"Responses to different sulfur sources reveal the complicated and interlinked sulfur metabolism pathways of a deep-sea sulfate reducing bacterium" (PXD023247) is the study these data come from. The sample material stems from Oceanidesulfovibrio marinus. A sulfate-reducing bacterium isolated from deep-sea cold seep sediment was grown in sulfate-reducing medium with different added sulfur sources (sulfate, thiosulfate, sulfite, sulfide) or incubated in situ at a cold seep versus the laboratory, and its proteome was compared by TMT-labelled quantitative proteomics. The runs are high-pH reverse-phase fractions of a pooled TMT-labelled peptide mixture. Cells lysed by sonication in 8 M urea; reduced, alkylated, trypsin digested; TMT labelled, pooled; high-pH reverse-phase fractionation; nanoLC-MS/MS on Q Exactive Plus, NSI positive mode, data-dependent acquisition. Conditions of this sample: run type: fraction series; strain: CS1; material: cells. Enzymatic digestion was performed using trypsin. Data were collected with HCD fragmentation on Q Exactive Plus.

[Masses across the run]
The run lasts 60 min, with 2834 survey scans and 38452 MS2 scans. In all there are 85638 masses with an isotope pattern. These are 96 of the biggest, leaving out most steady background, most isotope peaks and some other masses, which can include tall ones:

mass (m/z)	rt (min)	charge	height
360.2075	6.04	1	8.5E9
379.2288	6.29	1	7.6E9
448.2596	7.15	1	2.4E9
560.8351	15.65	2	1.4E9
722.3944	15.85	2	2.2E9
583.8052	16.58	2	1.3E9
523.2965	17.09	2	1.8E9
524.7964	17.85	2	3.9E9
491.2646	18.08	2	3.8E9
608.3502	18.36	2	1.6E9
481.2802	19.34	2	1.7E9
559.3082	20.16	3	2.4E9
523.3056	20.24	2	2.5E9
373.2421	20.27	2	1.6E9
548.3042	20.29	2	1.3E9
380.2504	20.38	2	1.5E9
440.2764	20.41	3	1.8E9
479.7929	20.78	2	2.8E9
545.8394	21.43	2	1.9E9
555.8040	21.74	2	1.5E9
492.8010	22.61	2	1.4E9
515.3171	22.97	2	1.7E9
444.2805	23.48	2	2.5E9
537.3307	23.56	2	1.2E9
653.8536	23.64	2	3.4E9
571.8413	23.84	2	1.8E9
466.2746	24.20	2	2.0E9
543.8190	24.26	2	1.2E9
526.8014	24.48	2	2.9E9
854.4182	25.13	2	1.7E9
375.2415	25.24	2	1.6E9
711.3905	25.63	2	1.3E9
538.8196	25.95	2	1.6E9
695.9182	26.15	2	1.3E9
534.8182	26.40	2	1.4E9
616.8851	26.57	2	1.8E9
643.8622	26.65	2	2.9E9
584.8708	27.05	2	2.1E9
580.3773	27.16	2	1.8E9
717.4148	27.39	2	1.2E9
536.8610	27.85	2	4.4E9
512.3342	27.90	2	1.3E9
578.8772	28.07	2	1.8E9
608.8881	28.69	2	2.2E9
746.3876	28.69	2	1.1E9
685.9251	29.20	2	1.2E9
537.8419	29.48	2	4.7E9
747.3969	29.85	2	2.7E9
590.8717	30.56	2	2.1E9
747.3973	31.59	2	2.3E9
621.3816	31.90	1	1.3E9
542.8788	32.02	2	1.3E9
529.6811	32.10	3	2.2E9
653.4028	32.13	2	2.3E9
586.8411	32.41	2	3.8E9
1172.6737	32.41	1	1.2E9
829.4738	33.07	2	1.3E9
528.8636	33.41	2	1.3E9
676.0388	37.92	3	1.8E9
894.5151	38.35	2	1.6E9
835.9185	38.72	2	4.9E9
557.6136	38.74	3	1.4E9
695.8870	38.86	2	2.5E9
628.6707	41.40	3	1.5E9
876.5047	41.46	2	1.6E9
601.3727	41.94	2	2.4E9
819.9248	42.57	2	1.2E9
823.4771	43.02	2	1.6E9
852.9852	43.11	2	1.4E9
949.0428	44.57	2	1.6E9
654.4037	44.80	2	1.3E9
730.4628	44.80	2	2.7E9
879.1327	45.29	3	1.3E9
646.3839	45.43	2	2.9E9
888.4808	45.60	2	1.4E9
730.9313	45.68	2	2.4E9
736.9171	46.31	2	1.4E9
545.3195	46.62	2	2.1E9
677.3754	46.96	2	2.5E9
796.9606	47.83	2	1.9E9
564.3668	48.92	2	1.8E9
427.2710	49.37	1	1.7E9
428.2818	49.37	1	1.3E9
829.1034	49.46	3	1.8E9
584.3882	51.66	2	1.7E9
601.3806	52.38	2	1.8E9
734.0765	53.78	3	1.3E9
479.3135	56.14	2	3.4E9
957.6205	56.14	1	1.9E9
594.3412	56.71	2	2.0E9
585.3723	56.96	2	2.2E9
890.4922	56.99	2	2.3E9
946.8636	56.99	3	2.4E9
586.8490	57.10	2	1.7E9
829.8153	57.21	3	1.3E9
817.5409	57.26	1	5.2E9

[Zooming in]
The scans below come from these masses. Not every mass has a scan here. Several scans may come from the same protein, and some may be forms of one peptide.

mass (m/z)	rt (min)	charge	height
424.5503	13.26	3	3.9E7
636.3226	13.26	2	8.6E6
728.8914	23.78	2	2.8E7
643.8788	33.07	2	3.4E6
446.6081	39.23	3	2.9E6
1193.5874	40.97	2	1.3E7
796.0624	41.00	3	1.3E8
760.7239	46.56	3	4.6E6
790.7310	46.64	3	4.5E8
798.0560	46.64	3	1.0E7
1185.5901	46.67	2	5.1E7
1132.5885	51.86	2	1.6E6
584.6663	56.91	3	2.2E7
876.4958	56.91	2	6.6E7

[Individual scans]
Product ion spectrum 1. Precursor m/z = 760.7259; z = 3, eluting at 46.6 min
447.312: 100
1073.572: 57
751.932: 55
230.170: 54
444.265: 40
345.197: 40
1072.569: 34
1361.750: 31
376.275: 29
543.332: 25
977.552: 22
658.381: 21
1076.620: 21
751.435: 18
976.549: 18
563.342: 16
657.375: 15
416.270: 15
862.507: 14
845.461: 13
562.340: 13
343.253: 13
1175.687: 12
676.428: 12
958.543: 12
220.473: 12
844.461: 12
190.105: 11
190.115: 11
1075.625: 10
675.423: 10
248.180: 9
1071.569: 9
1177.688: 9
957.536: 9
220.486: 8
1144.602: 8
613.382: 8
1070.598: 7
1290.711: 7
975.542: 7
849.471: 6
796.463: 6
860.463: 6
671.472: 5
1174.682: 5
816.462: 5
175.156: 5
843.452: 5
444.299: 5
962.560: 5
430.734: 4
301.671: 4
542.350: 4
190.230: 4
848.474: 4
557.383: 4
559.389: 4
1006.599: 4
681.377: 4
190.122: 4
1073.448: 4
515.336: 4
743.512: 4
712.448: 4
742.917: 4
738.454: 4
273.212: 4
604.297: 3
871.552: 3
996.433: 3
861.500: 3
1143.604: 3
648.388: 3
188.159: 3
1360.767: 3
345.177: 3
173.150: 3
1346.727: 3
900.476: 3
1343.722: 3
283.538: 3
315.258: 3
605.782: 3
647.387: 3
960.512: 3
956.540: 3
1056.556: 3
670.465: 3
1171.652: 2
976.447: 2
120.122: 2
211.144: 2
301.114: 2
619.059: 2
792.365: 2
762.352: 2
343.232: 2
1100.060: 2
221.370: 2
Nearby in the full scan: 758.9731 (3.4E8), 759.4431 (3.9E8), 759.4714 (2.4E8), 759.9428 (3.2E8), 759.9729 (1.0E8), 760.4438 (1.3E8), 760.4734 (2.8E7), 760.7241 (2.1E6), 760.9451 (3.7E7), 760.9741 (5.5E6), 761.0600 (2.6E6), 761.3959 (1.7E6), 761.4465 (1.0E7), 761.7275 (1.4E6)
ID: (tmt)-C(cam)VDTSM(ox)GLTPLPGLIM(ox)GTR [uncertain, 55%]
Source protein: Acetate kinase (ackA, A0A6P1ZHA9), if the peptide is right
Interpreted peaks:
- intact tag, 230.170
- y8²⁺, 430.734
- b3, 604.297
- b5, 792.365
- y8-CH4SO, 796.463
- y8-NH3, 843.452
- y8, 860.463
- y9-NH3, 956.540
- b7, 996.433
- y10-CH4SO, 1006.599
- y10, 1070.598
- y11, 1171.652
Likely also present: (tmt)-DVVNWLDAK(tmt) (2+), giving y1 376.275, b2 444.265, y2 447.312, b3 543.332, y3 562.340, b4 657.375, y4 675.423, y5 861.500, y6 975.542, b7 1071.569

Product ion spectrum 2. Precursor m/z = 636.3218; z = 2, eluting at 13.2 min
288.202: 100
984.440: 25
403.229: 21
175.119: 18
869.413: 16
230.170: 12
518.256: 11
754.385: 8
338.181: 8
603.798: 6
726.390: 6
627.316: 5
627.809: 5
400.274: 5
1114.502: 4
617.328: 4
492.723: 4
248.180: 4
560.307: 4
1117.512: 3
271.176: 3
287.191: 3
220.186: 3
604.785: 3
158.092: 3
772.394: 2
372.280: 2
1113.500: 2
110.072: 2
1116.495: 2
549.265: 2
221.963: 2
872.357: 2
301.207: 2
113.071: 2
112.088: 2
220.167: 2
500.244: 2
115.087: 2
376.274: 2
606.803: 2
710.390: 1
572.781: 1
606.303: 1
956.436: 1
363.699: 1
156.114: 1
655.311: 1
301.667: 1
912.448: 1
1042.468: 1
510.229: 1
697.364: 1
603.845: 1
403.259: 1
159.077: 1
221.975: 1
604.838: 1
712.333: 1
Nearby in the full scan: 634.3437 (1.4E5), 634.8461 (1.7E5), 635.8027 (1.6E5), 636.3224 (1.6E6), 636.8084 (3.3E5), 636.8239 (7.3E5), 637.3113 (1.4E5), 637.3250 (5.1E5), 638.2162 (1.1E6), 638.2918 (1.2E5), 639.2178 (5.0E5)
ID: (tmt)-GIC(cam)GHN(deam)DLR [secure, 99%]
Source protein: Acetate kinase (ackA, A0A6P1ZHA9)
Interpreted peaks:
- imm. H, 110.072
- imm. R-NH3, 112.088
- y1-NH3, 158.092
- y1, 175.119
- intact tag, 230.170
- y2-NH3, 271.176
- b1, 287.191
- y2, 288.202
- a2, 372.280
- b2, 400.274
- y3, 403.229
- b7²⁺, 492.723
- y4-H2O, 500.244
- y4, 518.256
- b8²⁺, 549.265
- b3, 560.307
- b4, 617.328
- p-H2O²⁺, 627.316
- p-NH3²⁺, 627.809
- y5, 655.311
- y6, 712.333
- a5, 726.390
- b5, 754.385
- b6, 869.413
- b7, 984.440

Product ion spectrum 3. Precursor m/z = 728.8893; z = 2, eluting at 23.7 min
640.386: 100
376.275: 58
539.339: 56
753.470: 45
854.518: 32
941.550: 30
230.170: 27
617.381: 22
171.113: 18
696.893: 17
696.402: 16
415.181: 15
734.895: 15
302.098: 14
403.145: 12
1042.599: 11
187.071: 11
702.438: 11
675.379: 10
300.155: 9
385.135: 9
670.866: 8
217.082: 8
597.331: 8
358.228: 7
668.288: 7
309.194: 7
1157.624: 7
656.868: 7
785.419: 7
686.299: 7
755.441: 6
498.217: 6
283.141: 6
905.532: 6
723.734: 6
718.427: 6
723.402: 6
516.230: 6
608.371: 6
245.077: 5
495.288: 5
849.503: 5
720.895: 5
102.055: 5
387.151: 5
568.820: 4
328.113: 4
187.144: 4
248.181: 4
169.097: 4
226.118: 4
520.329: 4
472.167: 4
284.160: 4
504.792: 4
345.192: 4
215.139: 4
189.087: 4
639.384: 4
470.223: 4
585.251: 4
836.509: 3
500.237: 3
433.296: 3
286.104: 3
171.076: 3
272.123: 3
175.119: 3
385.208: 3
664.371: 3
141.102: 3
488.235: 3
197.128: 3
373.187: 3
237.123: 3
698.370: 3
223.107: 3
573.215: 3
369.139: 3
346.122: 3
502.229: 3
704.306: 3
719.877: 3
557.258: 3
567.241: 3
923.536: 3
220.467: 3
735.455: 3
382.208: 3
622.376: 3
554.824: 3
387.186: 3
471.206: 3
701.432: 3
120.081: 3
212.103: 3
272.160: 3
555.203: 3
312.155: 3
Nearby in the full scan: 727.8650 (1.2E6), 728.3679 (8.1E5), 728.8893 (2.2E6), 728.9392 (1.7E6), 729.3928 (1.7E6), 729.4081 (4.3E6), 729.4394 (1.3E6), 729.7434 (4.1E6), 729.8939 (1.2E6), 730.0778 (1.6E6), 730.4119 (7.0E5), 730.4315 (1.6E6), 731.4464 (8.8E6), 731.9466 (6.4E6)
ID: IGEDTSTLTYK(tmt) [secure, 99%]
Source protein: Acetate kinase (ackA, A0A6P1ZHA9)
Interpreted peaks:
- imm. E, 102.055
- internal TS-H2O, 171.076
- b2, 171.113
- internal GE, 187.071
- internal TL-CO, 187.144
- internal TS, 189.087
- internal TL-H2O, 197.128
- internal TL, 215.139
- internal DT, 217.082
- intact tag, 230.170
- internal ED, 245.077
- a3, 272.160
- b3, 300.155
- internal GED, 302.098
- internal EDT-H2O, 328.113
- internal EDT, 346.122
- y1, 376.275
- a4, 387.186
- internal GEDT, 403.145
- b4, 415.181
- a5, 488.235
- b5-H2O, 498.217
- b5, 516.230
- y2, 539.339
- b6-H2O, 585.251
- y3-H2O, 622.376
- y3, 640.386
- b7-H2O, 686.299
- b7, 704.306
- p-H2O²⁺, 719.877
- y4-H2O, 735.455
- y4, 753.470
- y5-H2O, 836.509
- y5, 854.518
- y6-H2O, 923.536
- y6, 941.550
- y7, 1042.599
- y8, 1157.624

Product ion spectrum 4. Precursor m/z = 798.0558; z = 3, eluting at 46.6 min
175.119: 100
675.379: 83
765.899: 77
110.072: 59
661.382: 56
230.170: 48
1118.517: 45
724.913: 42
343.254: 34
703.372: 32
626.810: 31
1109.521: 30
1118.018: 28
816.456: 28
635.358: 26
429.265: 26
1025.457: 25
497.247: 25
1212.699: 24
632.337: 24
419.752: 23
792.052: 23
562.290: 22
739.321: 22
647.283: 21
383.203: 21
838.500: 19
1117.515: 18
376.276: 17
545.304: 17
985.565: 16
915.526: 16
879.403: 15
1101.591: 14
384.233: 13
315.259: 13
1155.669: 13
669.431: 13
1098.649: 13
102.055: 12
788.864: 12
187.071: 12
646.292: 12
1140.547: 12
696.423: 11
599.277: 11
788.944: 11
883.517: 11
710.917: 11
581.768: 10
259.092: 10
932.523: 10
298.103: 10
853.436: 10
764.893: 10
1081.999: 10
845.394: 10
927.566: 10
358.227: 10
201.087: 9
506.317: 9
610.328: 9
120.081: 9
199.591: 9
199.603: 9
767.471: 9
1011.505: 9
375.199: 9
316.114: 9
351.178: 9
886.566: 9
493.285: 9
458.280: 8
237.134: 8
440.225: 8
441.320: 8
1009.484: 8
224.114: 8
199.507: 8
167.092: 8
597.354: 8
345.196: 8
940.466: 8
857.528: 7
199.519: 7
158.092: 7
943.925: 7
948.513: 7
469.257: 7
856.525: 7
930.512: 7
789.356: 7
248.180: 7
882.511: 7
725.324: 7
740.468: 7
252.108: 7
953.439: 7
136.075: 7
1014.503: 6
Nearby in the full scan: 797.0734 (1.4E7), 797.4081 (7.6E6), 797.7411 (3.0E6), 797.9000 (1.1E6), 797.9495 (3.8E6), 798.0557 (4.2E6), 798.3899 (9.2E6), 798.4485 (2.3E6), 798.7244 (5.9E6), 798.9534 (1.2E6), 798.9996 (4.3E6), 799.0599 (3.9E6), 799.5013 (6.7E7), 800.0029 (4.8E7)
ID: (tmt)-LYEMSSAEEGEVLASGLAER with a sodium ion in place of a proton (+21.982 Da) (unlocalised) [probable, 90%]
Source protein: Acetate kinase (ackA, A0A6P1ZHA9)
Interpreted peaks:
- imm. E, 102.055
- imm. Y, 136.075
- y1-NH3, 158.092
- y1, 175.119
- intact tag, 230.170
- a1, 315.259
- b1, 343.254
- y3, 375.199
- b2, 506.317
- y5, 545.304
- y12²⁺, 626.810
- y6, 632.337
- b3, 635.358
- y7, 703.372
- p-H2O³⁺, 792.052
- y8, 816.456
- b5, 853.436
- y17²⁺, 879.403
- y9, 915.526
- b6, 940.466
- y18²⁺, 943.925
- b7, 1011.505
- y19²⁺, 1025.457
- y11, 1101.591
- b8, 1140.547

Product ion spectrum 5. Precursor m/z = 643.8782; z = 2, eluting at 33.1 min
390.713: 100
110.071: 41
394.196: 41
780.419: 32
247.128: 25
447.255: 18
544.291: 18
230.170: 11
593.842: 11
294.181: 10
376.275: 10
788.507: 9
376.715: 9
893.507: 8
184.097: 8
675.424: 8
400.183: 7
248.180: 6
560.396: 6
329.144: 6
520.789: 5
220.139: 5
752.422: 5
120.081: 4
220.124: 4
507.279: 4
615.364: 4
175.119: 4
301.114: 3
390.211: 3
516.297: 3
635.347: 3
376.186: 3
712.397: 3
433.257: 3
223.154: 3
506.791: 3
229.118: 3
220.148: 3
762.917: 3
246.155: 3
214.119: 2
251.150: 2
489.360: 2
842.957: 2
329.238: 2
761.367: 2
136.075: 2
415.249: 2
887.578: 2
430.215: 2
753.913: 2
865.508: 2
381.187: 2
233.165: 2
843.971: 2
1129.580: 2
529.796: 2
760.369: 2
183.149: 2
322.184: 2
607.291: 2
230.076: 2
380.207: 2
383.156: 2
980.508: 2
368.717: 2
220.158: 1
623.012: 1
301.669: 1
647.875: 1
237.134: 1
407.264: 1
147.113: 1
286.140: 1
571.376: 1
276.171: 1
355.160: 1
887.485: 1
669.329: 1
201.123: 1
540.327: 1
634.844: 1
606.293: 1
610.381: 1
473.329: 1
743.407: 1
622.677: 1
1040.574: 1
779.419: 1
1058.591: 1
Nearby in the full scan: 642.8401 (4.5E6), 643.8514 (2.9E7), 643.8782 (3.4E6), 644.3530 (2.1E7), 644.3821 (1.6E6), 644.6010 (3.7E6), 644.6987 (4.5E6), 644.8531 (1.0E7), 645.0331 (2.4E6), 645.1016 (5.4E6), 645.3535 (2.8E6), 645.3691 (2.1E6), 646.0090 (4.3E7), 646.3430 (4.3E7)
ID: VNDAVIDAIK(tmt) [probable, 90%]
Source protein: Acetate kinase (ackA, A0A6P1ZHA9)
Interpreted peaks:
- b2, 214.119
- intact tag, 230.170
- b3, 329.144
- y1, 376.275
- b4-NH3, 383.156
- b4, 400.183
- y2, 489.360
- y3, 560.396
- y4, 675.424
- y5, 788.507
- y6, 887.578

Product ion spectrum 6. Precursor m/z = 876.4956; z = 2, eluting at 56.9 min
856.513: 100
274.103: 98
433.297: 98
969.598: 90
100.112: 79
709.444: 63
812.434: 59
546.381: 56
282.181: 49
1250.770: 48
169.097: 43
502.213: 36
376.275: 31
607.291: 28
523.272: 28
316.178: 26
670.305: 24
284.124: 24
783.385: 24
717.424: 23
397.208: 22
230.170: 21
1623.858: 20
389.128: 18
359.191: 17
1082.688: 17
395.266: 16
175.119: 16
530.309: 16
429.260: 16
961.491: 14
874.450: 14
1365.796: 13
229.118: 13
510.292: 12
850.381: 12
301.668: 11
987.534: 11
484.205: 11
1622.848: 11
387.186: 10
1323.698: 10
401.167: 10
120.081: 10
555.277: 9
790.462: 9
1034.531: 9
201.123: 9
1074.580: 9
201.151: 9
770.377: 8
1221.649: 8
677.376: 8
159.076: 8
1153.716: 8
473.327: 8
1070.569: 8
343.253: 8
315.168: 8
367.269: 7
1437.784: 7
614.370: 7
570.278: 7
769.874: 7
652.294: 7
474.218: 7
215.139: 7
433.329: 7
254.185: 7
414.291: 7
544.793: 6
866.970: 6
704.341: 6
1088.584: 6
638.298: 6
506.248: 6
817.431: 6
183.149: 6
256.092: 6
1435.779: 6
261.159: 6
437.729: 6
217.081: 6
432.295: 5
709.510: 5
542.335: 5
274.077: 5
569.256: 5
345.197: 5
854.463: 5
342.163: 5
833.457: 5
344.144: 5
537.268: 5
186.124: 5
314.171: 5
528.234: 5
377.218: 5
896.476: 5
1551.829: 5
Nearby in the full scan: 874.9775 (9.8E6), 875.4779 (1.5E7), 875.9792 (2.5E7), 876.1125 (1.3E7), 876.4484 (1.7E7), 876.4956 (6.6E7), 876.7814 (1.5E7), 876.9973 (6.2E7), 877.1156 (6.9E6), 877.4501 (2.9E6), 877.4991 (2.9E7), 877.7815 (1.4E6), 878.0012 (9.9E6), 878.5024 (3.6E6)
ID: TGDIDPAIIFYLGK(tmt) [secure, 99%]
Source protein: Acetate kinase (ackA, A0A6P1ZHA9)
Interpreted peaks:
- imm. F, 120.081
- b2, 159.076
- internal PA, 169.097
- internal DI-CO, 201.123
- internal DI, 229.118
- intact tag, 230.170
- b3-H2O, 256.092
- internal IF, 261.159
- b3, 274.103
- internal PAI, 282.181
- internal DPA, 284.124
- internal DID, 344.144
- a4, 359.191
- y1, 376.275
- b4, 387.186
- internal PAII, 395.266
- internal IDPA, 397.208
- internal GDID, 401.167
- y2, 433.297
- a5, 474.218
- b5-H2O, 484.205
- b5, 502.213
- internal PAIIF, 542.335
- y3, 546.381
- b7-H2O, 652.294
- b7, 670.305
- y4, 709.444
- b8, 783.385
- y5, 856.513
- b9, 896.476
- y6, 969.598
- y7, 1082.688
- y8, 1153.716
- y9, 1250.770
- y10, 1365.796

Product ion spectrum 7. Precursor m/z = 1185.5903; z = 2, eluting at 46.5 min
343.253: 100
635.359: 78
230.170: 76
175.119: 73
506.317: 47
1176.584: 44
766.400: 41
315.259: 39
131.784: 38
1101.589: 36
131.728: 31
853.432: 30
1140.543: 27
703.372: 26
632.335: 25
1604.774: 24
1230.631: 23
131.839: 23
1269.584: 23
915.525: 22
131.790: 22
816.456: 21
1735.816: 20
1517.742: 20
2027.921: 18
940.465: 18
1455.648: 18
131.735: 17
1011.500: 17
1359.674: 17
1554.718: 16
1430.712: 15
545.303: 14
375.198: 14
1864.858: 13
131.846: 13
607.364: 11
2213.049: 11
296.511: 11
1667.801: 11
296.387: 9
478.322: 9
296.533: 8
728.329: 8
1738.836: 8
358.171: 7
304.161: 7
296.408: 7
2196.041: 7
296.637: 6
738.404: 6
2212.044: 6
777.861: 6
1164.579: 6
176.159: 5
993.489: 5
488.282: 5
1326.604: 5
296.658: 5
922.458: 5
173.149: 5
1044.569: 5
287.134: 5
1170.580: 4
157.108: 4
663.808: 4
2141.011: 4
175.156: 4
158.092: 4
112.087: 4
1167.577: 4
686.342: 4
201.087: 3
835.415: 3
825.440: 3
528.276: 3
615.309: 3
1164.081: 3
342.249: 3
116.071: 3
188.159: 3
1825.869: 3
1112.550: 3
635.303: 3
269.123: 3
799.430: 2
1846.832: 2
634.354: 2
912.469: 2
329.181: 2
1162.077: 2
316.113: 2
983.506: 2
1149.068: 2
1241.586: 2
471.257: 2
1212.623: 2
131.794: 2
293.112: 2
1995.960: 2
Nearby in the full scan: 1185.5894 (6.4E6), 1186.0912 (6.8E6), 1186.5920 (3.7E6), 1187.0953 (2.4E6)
Against scan 4, this peptide measures about 21.98 Da lighter. Shared peaks include scan 4's y1, y3, y5, y6, y7, y8, y9 and y11.
ID: (tmt)-LYEMSSAEEGEVLASGLAER [secure, 99%]
Source protein: Acetate kinase (ackA, A0A6P1ZHA9)
Interpreted peaks:
- imm. R-NH3, 112.087
- y1-H2O, 157.108
- y1-NH3, 158.092
- y1, 175.119
- internal AE, 201.087
- intact tag, 230.170
- y2-NH3, 287.134
- internal YE, 293.112
- y2, 304.161
- a1, 315.259
- internal EEG, 316.113
- internal LASG, 329.181
- b1, 343.253
- y3-NH3, 358.171
- y3, 375.198
- y4-NH3, 471.257
- a2, 478.322
- y4, 488.282
- b2, 506.317
- y5-NH3, 528.276
- y5, 545.303
- a3, 607.364
- y6-NH3, 615.309
- y6, 632.335
- b3, 635.359
- y7-NH3, 686.342
- y7, 703.372
- a4, 738.404
- b4, 766.400
- y8-NH3, 799.430
- y8, 816.456
- a5, 825.440
- b5-H2O, 835.415
- b5, 853.432
- a6, 912.469
- y9, 915.525
- b6-H2O, 922.458
- b6, 940.465
- a7, 983.506
- b7-H2O, 993.489
- b7, 1011.500
- y10, 1044.569
- y11, 1101.589
- a8, 1112.550
- b8, 1140.543
- p-H2O²⁺, 1176.584
- y12-H2O, 1212.623
- y12, 1230.631
- a9, 1241.586
- b9, 1269.584
- b10, 1326.604
- y13, 1359.674
- y14, 1430.712
- b11, 1455.648
- y15, 1517.742
- b12, 1554.718
- y16, 1604.774
- b13, 1667.801
- y17, 1735.816
- b14, 1738.836
- b15, 1825.869
- y18-H2O, 1846.832
- y18, 1864.858
- b17, 1995.960
- y19, 2027.921
- b19, 2196.041

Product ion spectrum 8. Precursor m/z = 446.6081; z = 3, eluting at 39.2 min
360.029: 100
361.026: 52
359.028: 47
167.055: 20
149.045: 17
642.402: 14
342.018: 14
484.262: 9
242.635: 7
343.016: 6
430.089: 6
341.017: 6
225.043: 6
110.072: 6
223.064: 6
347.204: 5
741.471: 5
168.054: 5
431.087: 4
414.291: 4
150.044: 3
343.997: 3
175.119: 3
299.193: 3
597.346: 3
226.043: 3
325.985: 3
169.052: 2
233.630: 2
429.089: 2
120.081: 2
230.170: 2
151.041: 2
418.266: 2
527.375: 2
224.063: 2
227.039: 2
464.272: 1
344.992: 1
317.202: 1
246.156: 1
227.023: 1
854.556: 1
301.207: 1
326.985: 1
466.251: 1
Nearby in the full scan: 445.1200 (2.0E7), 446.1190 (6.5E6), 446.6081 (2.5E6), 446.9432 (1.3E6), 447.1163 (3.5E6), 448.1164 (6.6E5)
ID: (tmt)-AILDVLHTAR [secure, 99%]
Source protein: Metal ABC transporter ATP-binding protein (E8L03_07575, A0ABX6NKR7)
Interpreted peaks:
- imm. H, 110.072
- y1, 175.119
- intact tag, 230.170
- y4-H2O²⁺, 233.630
- y4²⁺, 242.635
- y2, 246.156
- b1, 301.207
- y3, 347.204
- b2, 414.291
- y4-H2O, 466.251
- y4, 484.262
- b3, 527.375
- y5, 597.346
- b4, 642.402
- b5, 741.471
- b6, 854.556

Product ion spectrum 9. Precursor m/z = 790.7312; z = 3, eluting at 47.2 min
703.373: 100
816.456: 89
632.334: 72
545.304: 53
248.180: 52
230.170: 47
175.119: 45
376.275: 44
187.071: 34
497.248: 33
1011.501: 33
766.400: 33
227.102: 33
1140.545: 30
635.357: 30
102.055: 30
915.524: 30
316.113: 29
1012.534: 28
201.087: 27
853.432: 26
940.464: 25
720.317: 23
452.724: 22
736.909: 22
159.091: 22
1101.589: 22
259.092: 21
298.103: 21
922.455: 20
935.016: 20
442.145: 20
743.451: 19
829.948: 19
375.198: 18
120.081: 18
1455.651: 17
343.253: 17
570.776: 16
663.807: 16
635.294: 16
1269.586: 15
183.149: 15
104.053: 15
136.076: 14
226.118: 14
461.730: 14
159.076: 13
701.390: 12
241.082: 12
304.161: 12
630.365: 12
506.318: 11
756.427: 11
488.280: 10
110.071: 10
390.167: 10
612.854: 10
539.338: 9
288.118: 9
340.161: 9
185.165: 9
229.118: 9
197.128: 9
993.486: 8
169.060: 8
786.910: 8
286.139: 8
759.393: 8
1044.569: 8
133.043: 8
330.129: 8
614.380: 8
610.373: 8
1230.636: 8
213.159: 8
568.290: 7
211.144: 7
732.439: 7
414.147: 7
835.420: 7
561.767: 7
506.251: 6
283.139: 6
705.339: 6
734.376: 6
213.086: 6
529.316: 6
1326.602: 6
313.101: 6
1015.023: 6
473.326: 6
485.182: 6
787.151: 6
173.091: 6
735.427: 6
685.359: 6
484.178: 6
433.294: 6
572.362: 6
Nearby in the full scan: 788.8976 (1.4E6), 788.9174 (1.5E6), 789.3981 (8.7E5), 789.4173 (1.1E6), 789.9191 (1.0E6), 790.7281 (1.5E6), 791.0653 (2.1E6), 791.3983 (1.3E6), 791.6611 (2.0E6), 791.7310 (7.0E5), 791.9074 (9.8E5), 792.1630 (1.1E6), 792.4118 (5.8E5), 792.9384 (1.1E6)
The same neutral mass as scan 7, in a different charge state. The peaks in common include scan 7's y5, y6, y7, y8, y9, y10, y11 and y12.
ID: (tmt)-LYEMSSAEEGEVLASGLAER [secure, 99%]
Source protein: Acetate kinase (ackA, A0A6P1ZHA9)
Interpreted peaks:
- imm. E, 102.055
- imm. M, 104.053
- imm. Y, 136.076
- internal SA, 159.076
- internal EG-H2O, 169.060
- internal AE-CO, 173.091
- y1, 175.119
- internal VL-CO, 185.165
- internal EG, 187.071
- internal AE, 201.087
- internal VL, 213.159
- internal EV, 229.118
- intact tag, 230.170
- internal EE-H2O, 241.082
- internal EE, 259.092
- internal GEV, 286.139
- internal SAE, 288.118
- internal EEG-H2O, 298.103
- y2, 304.161
- internal EEG, 316.113
- internal AEE, 330.129
- b1, 343.253
- y3, 375.198
- y4, 488.280
- b2, 506.318
- y5, 545.304
- y6, 632.334
- b3, 635.357
- y7-H2O, 685.359
- y7, 703.373
- b4, 766.400
- y8, 816.456
- b5-H2O, 835.420
- b5, 853.432
- y9, 915.524
- b6-H2O, 922.455
- b6, 940.464
- b7-H2O, 993.486
- b7, 1011.501
- y10, 1044.569
- y11, 1101.589
- b8, 1140.545
- y12, 1230.636
- b9, 1269.586
- b10, 1326.602
- b11, 1455.651

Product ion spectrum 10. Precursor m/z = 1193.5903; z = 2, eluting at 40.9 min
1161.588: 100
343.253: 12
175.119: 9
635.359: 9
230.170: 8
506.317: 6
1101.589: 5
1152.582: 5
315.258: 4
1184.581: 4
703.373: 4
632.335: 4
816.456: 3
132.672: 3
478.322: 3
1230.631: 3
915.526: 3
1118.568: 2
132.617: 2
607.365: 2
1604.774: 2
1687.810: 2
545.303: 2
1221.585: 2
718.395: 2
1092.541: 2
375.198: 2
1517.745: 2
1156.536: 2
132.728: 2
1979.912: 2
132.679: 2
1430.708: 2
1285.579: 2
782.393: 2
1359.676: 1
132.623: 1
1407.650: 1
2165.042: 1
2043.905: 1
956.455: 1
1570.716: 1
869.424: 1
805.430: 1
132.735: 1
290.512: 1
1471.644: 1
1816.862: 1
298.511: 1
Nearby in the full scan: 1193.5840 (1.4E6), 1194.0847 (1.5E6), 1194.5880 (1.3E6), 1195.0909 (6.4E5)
Against scan 9, this peptide measures about 15.99 Da heavier. Shared peaks include that scan's y3, y5, y6, y7, y8, y9, y11 and y12. Moved by the same mass: scan 9's b4 to 782.393, b5 to 869.424, b6 to 956.455, b8 to 1156.536, b9 to 1285.579.
ID: (tmt)-LYEM(ox)SSAEEGEVLASGLAER [secure, 99%]
Source protein: Acetate kinase (ackA, A0A6P1ZHA9)
Interpreted peaks:
- y1, 175.119
- intact tag, 230.170
- a1, 315.258
- b1, 343.253
- y3, 375.198
- a2, 478.322
- b2, 506.317
- y5, 545.303
- a3, 607.365
- y6, 632.335
- b3, 635.359
- y7, 703.373
- b4-CH4SO, 718.395
- b4, 782.393
- b5-CH4SO, 805.430
- y8, 816.456
- b5, 869.424
- y9, 915.526
- b6, 956.455
- b8-CH4SO, 1092.541
- y11, 1101.589
- b8, 1156.536
- p-CH4SO²⁺, 1161.588
- p-H2O²⁺, 1184.581
- b9-CH4SO, 1221.585
- y12, 1230.631
- b9, 1285.579
- y13, 1359.676
- b11-CH4SO, 1407.650
- y14, 1430.708
- b11, 1471.644
- y15, 1517.745
- b12, 1570.716
- y16, 1604.774
- y17-CH4SO, 1687.810
- y18-CH4SO, 1816.862
- y19-CH4SO, 1979.912
- y19, 2043.905

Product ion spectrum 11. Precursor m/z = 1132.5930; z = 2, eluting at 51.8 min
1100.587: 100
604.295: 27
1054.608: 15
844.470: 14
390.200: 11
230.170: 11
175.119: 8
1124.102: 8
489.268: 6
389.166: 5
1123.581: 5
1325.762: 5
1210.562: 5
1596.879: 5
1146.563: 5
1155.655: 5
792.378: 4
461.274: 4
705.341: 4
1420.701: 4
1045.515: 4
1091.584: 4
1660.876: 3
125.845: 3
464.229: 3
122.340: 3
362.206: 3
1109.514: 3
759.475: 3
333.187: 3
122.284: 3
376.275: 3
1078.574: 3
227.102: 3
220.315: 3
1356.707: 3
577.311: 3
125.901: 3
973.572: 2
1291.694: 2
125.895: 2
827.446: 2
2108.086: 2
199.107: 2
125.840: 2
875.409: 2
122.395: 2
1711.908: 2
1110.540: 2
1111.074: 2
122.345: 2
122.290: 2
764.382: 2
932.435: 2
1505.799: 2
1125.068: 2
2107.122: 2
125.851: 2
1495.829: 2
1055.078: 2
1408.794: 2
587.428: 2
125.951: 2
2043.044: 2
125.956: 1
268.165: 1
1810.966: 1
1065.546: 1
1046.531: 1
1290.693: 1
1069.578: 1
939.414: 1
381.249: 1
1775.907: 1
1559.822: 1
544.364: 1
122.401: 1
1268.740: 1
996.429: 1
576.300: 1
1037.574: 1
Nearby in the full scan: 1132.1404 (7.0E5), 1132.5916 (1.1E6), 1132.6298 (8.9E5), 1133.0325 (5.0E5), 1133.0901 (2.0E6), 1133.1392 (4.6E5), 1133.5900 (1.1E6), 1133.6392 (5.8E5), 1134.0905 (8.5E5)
ID: (tmt)-C(cam)VDTSM(ox)GLTPLPGLIMGTR [secure, 99%]
Source protein: Acetate kinase (ackA, A0A6P1ZHA9)
Interpreted peaks:
- y1, 175.119
- intact tag, 230.170
- internal LPG, 268.165
- y3, 333.187
- a1, 362.206
- internal LPGL, 381.249
- b1, 390.200
- a2, 461.274
- y4, 464.229
- b2, 489.268
- a3, 576.300
- y5, 577.311
- b3, 604.295
- b4, 705.341
- a5, 764.382
- b5, 792.378
- y8-NH3, 827.446
- y8, 844.470
- b6-CH4SO, 875.409
- b7-CH4SO, 932.435
- b6, 939.414
- b7, 996.429
- y10-NH3, 1037.574
- b8-CH4SO, 1045.515
- y10, 1054.608
- p-CH4SO²⁺, 1100.587
- b8, 1109.514
- p-H2O²⁺, 1123.581
- b9-CH4SO, 1146.563
- y11, 1155.655
- b9, 1210.562
- y12, 1268.740
- y13, 1325.762
- b11-CH4SO, 1356.707
- y14-CH4SO, 1408.794
- b11, 1420.701
- y15-CH4SO, 1495.829
- y15, 1559.822
- y16-CH4SO, 1596.879
- y16, 1660.876
- y17-CH4SO, 1711.908
- y17, 1775.907
- y18-CH4SO, 1810.966

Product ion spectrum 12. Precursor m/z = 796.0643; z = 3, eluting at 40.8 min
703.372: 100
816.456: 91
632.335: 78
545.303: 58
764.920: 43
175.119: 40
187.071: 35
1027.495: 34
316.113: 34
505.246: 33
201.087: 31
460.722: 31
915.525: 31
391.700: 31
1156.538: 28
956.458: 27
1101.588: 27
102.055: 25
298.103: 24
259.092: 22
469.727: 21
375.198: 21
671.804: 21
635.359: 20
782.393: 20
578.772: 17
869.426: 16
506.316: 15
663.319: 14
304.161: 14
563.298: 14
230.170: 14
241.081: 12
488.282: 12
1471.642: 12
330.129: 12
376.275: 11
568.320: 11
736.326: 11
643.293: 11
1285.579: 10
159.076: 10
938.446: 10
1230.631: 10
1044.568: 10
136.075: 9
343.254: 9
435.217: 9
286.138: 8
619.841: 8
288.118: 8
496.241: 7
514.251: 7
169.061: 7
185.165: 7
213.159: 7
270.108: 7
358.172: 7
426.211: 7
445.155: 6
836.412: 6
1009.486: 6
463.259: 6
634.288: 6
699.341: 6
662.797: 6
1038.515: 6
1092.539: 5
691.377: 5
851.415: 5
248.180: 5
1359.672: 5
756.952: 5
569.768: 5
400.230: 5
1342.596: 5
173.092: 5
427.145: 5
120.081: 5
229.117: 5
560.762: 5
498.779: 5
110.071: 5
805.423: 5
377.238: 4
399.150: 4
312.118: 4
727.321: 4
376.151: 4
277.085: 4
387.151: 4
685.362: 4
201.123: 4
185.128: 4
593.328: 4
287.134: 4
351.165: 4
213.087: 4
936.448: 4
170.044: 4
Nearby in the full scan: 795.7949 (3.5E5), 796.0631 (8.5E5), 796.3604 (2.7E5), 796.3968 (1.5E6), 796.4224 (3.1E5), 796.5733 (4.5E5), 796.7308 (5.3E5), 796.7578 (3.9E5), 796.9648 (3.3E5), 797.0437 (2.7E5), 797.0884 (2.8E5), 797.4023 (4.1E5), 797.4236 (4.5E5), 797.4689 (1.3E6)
Same neutral mass as scan 10, in a different charge state and at about the same time. Shared peaks include that scan's y5, y6, y7, y8, y9, y11, y12 and y13.
ID: (tmt)-LYEM(ox)SSAEEGEVLASGLAER [secure, 99%]
Source protein: Acetate kinase (ackA, A0A6P1ZHA9)
Interpreted peaks:
- imm. E, 102.055
- imm. Y, 136.075
- internal SA, 159.076
- internal EG-H2O, 169.061
- internal AE-CO, 173.092
- y1, 175.119
- internal LA, 185.128
- internal VL-CO, 185.165
- internal EG, 187.071
- internal AE, 201.087
- internal EV-CO, 201.123
- internal VL, 213.159
- internal EV, 229.117
- intact tag, 230.170
- internal EE-H2O, 241.081
- internal EE, 259.092
- internal SAE-H2O, 270.108
- internal EM(ox), 277.085
- internal GEV, 286.138
- y2-NH3, 287.134
- internal SAE, 288.118
- internal EEG-H2O, 298.103
- y2, 304.161
- internal AEE-H2O, 312.118
- internal EEG, 316.113
- internal AEE, 330.129
- b1, 343.254
- y3-NH3, 358.172
- y3, 375.198
- internal AEEG, 387.151
- internal EEGE, 445.155
- y4, 488.282
- b2, 506.316
- y5, 545.303
- y6, 632.335
- b3, 635.359
- y7-H2O, 685.362
- y7, 703.372
- b4, 782.393
- b5-CH4SO, 805.423
- y8, 816.456
- b5-H2O, 851.415
- b5, 869.426
- y9, 915.525
- b6-H2O, 938.446
- b6, 956.458
- b7-H2O, 1009.486
- b7, 1027.495
- y10, 1044.568
- b8-CH4SO, 1092.539
- y11, 1101.588
- b8, 1156.538
- y12, 1230.631
- b9, 1285.579
- b10, 1342.596
- y13, 1359.672
- b11, 1471.642

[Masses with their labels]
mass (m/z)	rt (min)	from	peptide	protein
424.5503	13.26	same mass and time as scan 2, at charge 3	(tmt)-GIC(cam)GHN(deam)DLR	ackA
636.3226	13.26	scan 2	(tmt)-GIC(cam)GHN(deam)DLR	ackA
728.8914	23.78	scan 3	IGEDTSTLTYK(tmt)	ackA
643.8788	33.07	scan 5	VNDAVIDAIK(tmt)	ackA
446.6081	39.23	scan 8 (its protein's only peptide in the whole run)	(tmt)-AILDVLHTAR	Metal ABC transporter ATP-binding protein (A0ABX6NKR7) (rests on one peptide)
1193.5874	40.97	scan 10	(tmt)-LYEM(ox)SSAEEGEVLASGLAER	ackA
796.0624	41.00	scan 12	(tmt)-LYEM(ox)SSAEEGEVLASGLAER	ackA
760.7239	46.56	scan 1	(tmt)-C(cam)VDTSM(ox)GLTPLPGLIM(ox)GTR (uncertain)	ackA, if the peptide is right
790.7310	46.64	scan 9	(tmt)-LYEMSSAEEGEVLASGLAER	ackA
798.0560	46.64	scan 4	(tmt)-LYEMSSAEEGEVLASGLAER and a sodium ion in place of a proton (+21.982 Da), position not fixed by the fragments	ackA
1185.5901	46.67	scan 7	(tmt)-LYEMSSAEEGEVLASGLAER	ackA
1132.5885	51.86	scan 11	(tmt)-C(cam)VDTSM(ox)GLTPLPGLIMGTR	ackA
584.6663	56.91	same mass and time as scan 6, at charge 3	TGDIDPAIIFYLGK(tmt)	ackA
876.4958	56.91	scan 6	TGDIDPAIIFYLGK(tmt)	ackA

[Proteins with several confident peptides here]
- Scans 2, 3, 4, 5, 6, 7, 9, 10, 11 and 12: 6 peptides of Acetate kinase (ackA, A0A6P1ZHA9). These scans cover residues 17-47, 112-121, 230-262 and 283-291 of its 404 residues. Scan 1 may belong here too.